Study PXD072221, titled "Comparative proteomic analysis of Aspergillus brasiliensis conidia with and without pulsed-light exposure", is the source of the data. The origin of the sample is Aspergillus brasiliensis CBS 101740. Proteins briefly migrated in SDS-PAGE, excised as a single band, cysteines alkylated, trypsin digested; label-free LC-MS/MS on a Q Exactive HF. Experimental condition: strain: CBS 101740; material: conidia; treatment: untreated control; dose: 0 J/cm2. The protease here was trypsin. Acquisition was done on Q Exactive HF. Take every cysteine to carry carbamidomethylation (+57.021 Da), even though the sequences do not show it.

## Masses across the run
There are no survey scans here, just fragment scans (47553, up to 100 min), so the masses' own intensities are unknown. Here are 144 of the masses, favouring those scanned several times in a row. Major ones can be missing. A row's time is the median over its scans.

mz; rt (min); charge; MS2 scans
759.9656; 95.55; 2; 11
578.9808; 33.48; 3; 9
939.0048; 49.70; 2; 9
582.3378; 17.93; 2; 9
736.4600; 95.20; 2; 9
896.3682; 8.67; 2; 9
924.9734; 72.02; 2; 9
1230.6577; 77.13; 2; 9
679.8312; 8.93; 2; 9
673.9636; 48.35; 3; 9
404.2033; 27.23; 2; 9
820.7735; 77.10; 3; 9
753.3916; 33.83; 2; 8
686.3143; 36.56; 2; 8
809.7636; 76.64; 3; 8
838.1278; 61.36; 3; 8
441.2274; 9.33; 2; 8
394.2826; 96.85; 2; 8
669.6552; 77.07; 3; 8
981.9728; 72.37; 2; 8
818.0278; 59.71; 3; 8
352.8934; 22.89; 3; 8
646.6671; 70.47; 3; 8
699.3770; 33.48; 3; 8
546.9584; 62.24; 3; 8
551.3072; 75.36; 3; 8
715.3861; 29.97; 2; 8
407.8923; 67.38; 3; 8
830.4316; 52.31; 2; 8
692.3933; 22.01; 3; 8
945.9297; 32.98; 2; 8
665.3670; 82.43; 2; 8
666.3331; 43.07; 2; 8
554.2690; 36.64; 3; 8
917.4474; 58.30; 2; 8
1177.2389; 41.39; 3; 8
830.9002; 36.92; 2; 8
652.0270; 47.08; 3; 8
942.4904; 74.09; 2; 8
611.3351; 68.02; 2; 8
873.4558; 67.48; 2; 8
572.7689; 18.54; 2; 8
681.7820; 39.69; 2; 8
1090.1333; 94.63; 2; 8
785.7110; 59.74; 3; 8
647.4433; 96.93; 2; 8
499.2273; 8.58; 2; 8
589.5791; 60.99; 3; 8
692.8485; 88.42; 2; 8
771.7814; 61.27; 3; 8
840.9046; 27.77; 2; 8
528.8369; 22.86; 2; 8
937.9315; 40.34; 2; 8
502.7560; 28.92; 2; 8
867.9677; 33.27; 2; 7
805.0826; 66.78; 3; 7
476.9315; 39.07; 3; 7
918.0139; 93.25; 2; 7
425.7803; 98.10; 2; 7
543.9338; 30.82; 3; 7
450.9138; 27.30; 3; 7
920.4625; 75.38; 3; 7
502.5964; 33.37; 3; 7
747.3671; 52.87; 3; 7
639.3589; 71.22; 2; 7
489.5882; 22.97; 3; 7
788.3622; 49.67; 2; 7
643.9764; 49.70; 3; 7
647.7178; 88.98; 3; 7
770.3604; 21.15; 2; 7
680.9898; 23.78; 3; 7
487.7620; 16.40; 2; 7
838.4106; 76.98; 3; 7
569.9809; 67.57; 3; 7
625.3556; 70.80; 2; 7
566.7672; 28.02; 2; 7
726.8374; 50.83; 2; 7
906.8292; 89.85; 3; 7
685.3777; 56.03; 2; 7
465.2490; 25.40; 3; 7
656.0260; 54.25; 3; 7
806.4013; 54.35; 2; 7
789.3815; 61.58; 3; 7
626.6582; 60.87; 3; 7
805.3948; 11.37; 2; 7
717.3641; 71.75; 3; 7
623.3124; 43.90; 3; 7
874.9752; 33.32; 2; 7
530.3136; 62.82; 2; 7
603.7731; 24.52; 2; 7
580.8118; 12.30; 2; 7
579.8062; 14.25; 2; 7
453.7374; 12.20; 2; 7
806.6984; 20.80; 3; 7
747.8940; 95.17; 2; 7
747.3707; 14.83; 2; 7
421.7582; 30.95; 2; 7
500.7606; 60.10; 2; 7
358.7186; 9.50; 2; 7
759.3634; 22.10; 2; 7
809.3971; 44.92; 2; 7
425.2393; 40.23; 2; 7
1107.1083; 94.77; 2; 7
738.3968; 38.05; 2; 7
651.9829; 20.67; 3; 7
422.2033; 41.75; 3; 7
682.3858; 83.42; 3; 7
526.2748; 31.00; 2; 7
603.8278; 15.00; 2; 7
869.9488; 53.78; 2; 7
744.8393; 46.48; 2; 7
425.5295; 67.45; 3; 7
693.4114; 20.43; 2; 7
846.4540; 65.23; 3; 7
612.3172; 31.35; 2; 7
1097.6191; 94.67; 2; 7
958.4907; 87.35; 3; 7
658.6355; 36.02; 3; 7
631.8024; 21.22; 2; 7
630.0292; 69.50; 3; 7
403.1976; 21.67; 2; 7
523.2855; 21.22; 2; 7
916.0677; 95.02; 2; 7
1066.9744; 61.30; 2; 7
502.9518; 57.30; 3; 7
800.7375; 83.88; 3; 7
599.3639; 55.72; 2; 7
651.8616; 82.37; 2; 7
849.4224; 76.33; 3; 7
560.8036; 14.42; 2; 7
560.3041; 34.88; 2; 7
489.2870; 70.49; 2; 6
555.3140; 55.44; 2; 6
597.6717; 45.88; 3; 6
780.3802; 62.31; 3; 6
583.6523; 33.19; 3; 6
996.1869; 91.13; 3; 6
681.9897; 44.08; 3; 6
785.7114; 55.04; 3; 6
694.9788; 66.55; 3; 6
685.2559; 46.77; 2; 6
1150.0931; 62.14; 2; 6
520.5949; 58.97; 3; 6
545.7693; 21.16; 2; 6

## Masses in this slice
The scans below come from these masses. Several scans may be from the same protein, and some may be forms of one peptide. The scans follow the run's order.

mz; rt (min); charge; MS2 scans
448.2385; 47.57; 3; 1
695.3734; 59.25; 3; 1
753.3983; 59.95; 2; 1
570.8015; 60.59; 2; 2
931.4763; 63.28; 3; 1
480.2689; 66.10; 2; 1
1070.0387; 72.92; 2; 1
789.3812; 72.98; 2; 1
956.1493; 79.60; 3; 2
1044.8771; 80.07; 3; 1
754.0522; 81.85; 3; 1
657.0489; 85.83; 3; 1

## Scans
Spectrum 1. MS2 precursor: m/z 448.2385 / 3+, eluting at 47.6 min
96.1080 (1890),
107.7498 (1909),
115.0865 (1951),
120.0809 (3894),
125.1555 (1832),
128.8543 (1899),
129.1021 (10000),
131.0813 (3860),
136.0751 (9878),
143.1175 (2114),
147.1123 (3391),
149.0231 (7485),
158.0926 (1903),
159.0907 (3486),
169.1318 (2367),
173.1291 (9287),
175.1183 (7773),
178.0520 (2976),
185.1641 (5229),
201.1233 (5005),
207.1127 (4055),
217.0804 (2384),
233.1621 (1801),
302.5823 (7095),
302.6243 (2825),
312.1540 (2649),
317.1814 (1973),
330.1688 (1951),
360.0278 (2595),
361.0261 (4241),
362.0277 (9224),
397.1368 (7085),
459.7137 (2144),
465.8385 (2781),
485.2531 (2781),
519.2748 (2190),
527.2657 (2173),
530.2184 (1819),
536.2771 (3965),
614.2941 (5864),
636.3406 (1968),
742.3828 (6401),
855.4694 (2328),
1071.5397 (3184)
Top candidate: ASIDTLKEFYR
Confidence: 99%
Source protein: Eukaryotic translation initiation factor 5B (ASPBRDRAFT_193814, A0A1L9UTS9)
Interpreted peaks: imm F at 120.0809 | a2 at 131.0813 | imm Y at 136.0751 | y1-NH3 at 158.0926 | y1 at 175.1183 | y3 at 485.2531 | y8-H2O++ at 527.2657 | y8++ at 536.2771 | y4 at 614.2941 | y10++ at 636.3406 | y5 at 742.3828 | y6 at 855.4694 | y8 at 1071.5397

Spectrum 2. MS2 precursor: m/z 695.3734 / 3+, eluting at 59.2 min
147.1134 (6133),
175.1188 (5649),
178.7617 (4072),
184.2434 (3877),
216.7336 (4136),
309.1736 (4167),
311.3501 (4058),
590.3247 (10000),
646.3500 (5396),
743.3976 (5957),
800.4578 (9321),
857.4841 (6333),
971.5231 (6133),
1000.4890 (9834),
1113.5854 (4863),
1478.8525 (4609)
Top candidate: EGDRIVLCGLNGPISTNIR
Confidence: 90%
Source protein: Eukaryotic translation initiation factor 5B (ASPBRDRAFT_193814, A0A1L9UTS9)
Interpreted peaks: y1 at 175.1188 | y5 at 590.3247 | y7 at 800.4578 | y8 at 857.4841 | y9 at 971.5231 | b9 at 1000.4890 | b10 at 1113.5854

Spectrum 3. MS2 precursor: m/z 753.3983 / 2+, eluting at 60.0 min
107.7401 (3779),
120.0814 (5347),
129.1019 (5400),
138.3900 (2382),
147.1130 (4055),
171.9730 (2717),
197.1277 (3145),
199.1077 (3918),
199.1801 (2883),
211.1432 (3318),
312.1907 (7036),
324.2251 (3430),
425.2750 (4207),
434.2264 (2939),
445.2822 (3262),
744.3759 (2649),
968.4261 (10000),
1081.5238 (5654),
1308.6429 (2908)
Top candidate: TPLLIGTNFDEGTK
Confidence: 90%
Source protein: Carboxylic ester hydrolase (ASPBRDRAFT_130559, A0A1L9UCP3)
Interpreted peaks: imm F at 120.0814 | y1-H2O at 129.1019 | y1 at 147.1130 | b2 at 199.1077 | internal PL at 211.1432 | b3 at 312.1907 | b4 at 425.2750 | y4 at 434.2264 | p-H2O++ at 744.3759 | y9 at 968.4261 | y10 at 1081.5238

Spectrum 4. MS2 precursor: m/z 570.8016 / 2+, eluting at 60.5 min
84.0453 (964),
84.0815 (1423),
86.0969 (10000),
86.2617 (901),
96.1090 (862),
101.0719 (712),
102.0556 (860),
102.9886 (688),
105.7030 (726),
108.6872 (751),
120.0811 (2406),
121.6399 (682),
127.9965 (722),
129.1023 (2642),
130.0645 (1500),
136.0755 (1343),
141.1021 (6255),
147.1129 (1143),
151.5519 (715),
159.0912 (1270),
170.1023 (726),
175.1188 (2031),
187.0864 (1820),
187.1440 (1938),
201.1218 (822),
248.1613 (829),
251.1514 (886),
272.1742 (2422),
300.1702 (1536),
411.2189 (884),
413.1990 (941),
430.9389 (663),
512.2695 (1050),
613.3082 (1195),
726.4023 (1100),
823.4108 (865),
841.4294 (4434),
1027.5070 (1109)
Top candidate: LWDLTTYTK
Confidence: 99%
Source protein: Histone acetyltransferase type B subunit 2 (ASPBRDRAFT_45728, A0A1L9UCN1)
Interpreted peaks: imm K-NH3 at 84.0815 | imm L/I at 86.0969 | y1-H2O at 129.1023 | imm Y at 136.0755 | y1 at 147.1129 | imm W at 159.0912 | y2 at 248.1613 | a2 at 272.1742 | b2 at 300.1702 | y3 at 411.2189 | y4 at 512.2695 | y6 at 726.4023 | y7-H2O at 823.4108 | y7 at 841.4294 | y8 at 1027.5070

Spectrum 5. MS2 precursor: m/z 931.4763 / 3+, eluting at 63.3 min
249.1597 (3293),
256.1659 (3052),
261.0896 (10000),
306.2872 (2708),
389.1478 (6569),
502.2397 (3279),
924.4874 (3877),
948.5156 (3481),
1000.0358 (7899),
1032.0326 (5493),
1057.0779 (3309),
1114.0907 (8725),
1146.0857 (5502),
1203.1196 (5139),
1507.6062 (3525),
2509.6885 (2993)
Top candidate: (+42.01)-AM(+15.99)QLDLSQASVM(+15.99)KDEQGRPFIVVR
Confidence: 60%
Source protein: T-complex protein 1 subunit epsilon (ASPBRDRAFT_36852, A0A1L9V1G1), if the peptide is right
Interpreted peaks: b2 at 261.0896 | b3 at 389.1478 | y16++ at 924.4874 | y18-CH4SO++ at 1000.0358 | y18++ at 1032.0326 | y20-CH4SO++ at 1114.0907 | y20++ at 1146.0857

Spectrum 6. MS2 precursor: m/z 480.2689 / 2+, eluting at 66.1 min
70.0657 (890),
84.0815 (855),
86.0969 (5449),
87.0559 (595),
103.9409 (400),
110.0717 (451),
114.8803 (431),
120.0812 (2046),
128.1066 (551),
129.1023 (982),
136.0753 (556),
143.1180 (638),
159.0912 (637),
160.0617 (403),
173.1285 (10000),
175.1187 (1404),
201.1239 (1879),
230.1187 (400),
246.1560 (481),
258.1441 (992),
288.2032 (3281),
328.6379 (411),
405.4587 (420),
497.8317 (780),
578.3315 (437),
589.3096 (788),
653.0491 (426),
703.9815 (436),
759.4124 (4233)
Top candidate: SIGLWDLR
Confidence: 98%
Source protein: Histone acetyltransferase type B subunit 2 (ASPBRDRAFT_45728, A0A1L9UCN1)
Interpreted peaks: imm L/I at 86.0969 | imm W at 159.0912 | a2 at 173.1285 | y1 at 175.1187 | b2 at 201.1239 | b3 at 258.1441 | y2 at 288.2032 | y4 at 589.3096 | y6 at 759.4124

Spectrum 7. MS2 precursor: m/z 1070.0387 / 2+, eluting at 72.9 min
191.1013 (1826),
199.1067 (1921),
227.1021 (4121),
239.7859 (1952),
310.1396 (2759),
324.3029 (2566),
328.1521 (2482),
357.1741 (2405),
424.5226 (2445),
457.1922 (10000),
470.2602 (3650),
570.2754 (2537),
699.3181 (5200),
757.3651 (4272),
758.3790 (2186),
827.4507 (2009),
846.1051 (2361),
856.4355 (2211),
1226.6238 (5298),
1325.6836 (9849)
Top candidate: VADAIVGKDLEDVPTEELEP
Confidence: 90%
Source protein: Histone acetyltransferase type B subunit 2 (ASPBRDRAFT_45728, A0A1L9UCN1)
Interpreted peaks: internal PT at 199.1067 | y2-H2O at 227.1021 | internal PTE-H2O at 310.1396 | internal PTE at 328.1521 | b4 at 357.1741 | internal PTEE at 457.1922 | b5 at 470.2602 | internal PTEEL at 570.2754 | y6-H2O at 699.3181 | y13++ at 757.3651 | b12 at 1226.6238 | b13 at 1325.6836

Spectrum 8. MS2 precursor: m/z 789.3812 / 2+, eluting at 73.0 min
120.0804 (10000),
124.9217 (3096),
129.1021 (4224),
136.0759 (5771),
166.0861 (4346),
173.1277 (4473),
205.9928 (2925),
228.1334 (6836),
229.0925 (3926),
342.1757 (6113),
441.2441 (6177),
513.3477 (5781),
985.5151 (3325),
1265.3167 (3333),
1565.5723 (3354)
Top candidate: INNVIIAGDEDQEF picked at isotope +1
Confidence: 85%
Source protein: T-complex protein 1 subunit epsilon (ASPBRDRAFT_36852, A0A1L9V1G1)
Interpreted peaks: imm F at 120.0804 | y1 at 166.0861 | b2 at 228.1334 | internal NN at 229.0925 | b3 at 342.1757 | b4 at 441.2441

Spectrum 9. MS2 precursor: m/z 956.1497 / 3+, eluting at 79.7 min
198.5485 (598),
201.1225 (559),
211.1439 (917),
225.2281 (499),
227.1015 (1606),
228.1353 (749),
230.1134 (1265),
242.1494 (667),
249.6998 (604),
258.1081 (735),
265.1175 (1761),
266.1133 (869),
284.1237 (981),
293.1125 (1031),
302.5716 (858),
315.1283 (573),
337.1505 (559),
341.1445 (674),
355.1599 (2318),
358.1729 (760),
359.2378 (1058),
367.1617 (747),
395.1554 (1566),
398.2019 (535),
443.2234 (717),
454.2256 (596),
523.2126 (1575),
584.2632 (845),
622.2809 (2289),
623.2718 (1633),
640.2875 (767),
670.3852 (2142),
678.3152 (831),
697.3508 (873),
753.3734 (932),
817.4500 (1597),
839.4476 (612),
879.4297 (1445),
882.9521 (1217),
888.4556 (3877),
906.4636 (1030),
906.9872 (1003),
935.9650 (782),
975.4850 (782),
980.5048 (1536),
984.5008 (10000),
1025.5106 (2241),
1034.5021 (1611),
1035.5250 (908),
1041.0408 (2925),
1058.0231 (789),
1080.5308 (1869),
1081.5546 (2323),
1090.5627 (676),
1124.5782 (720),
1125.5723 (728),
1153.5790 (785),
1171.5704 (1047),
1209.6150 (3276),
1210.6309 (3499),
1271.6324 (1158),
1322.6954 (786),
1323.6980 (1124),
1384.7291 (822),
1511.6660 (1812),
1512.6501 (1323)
Top candidate: QTNVQEGEAGGITQQIGATYFPVDALR picked at isotope +3
Confidence: 85%
Source protein: Eukaryotic translation initiation factor 5B (ASPBRDRAFT_193814, A0A1L9UTS9)
Interpreted peaks: b2 at 230.1134 | internal IGA at 242.1494 | internal GEA at 258.1081 | internal QEG at 315.1283 | y3 at 359.2378 | b4 at 443.2234 | y6 at 670.3852 | y7 at 817.4500 | y16-NH3++ at 888.4556 | y8 at 980.5048 | y9 at 1081.5546 | y11 at 1209.6150 | y12 at 1322.6954 | y12 M+1 at 1323.6980

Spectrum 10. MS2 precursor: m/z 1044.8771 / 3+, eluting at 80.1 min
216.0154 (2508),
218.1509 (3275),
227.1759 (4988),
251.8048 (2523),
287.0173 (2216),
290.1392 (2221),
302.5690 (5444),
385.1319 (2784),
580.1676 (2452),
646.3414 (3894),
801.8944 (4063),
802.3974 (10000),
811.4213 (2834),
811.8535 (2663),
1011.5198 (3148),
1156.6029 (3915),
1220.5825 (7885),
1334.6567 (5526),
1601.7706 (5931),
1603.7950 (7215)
Top candidate: ILISPDGDITVTNDGATILGQM(+15.99)EITNNVAK picked at isotope +3
Confidence: 60%
Source protein: T-complex protein 1 subunit epsilon (ASPBRDRAFT_36852, A0A1L9V1G1), if the peptide is right
Interpreted peaks: y2 at 218.1509 | b2 at 227.1759 | b8 at 811.4213 | y11-CH4SO at 1156.6029 | y11 at 1220.5825

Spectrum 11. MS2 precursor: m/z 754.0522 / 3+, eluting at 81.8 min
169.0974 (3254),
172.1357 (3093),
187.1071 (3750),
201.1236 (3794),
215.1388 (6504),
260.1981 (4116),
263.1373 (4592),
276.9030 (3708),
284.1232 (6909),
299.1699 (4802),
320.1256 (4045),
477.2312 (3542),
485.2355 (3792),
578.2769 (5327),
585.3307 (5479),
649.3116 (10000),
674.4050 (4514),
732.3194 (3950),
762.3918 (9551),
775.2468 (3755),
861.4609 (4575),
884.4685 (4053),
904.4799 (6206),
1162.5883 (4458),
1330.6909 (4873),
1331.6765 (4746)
Top candidate: DAINAIAFNPAAETVLATGSADK
Confidence: 90%
Source protein: Histone acetyltransferase type B subunit 2 (ASPBRDRAFT_45728, A0A1L9UCN1)
Interpreted peaks: internal AIN at 299.1699 | y5 at 477.2312 | b5 at 485.2355 | y6 at 578.2769 | y7 at 649.3116 | y8 at 762.3918 | y9 at 861.4609 | y12 at 1162.5883 | y14 at 1330.6909

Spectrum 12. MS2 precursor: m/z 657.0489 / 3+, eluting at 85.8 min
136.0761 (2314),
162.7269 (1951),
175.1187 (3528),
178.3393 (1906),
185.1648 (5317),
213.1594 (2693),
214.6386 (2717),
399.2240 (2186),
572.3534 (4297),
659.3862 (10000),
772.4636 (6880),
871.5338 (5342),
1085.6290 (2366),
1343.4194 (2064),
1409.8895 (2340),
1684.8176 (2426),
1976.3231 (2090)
Top candidate: VIEGLGTTIDVVLSNGILR
Confidence: 90%
Source protein: Eukaryotic translation initiation factor 5B (ASPBRDRAFT_193814, A0A1L9UTS9)
Interpreted peaks: y1 at 175.1187 | a2 at 185.1648 | b2 at 213.1594 | b4 at 399.2240 | y5 at 572.3534 | y6 at 659.3862 | y7 at 772.4636 | y8 at 871.5338 | y10 at 1085.6290

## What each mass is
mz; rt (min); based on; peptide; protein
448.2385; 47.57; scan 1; ASIDTLKEFYR; Eukaryotic translation initiation factor 5B (A0A1L9UTS9)
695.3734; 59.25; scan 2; EGDRIVLCGLNGPISTNIR; Eukaryotic translation initiation factor 5B (A0A1L9UTS9)
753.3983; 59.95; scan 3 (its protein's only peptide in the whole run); TPLLIGTNFDEGTK; Carboxylic ester hydrolase (A0A1L9UCP3) (rests on one peptide)
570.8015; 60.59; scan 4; LWDLTTYTK; Histone acetyltransferase type B subunit 2 (A0A1L9UCN1)
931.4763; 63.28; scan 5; (+42.01)-AM(+15.99)QLDLSQASVM(+15.99)KDEQGRPFIVVR (uncertain); T-complex protein 1 subunit epsilon (A0A1L9V1G1), if the peptide is right
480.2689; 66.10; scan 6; SIGLWDLR; Histone acetyltransferase type B subunit 2 (A0A1L9UCN1)
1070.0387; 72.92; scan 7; VADAIVGKDLEDVPTEELEP; Histone acetyltransferase type B subunit 2 (A0A1L9UCN1)
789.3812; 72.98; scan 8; INNVIIAGDEDQEF picked at isotope +1; T-complex protein 1 subunit epsilon (A0A1L9V1G1)
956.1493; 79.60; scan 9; QTNVQEGEAGGITQQIGATYFPVDALR picked at isotope +3; Eukaryotic translation initiation factor 5B (A0A1L9UTS9)
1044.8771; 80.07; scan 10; ILISPDGDITVTNDGATILGQM(+15.99)EITNNVAK picked at isotope +3 (uncertain); T-complex protein 1 subunit epsilon (A0A1L9V1G1), if the peptide is right
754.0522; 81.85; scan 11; DAINAIAFNPAAETVLATGSADK; Histone acetyltransferase type B subunit 2 (A0A1L9UCN1)
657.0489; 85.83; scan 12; VIEGLGTTIDVVLSNGILR; Eukaryotic translation initiation factor 5B (A0A1L9UTS9)

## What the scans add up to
- Scans 1, 2, 9 and 12: 4 peptides of Eukaryotic translation initiation factor 5B (ASPBRDRAFT_193814, A0A1L9UTS9). These scans cover residues 493-519, 705-742 and 1032-1042 of its 1063 residues.
- Scans 4, 6, 7 and 11: 4 peptides of Histone acetyltransferase type B subunit 2 (ASPBRDRAFT_45728, A0A1L9UCN1). These scans cover residues 216-224, 287-317 and 417-436 of its 436 residues.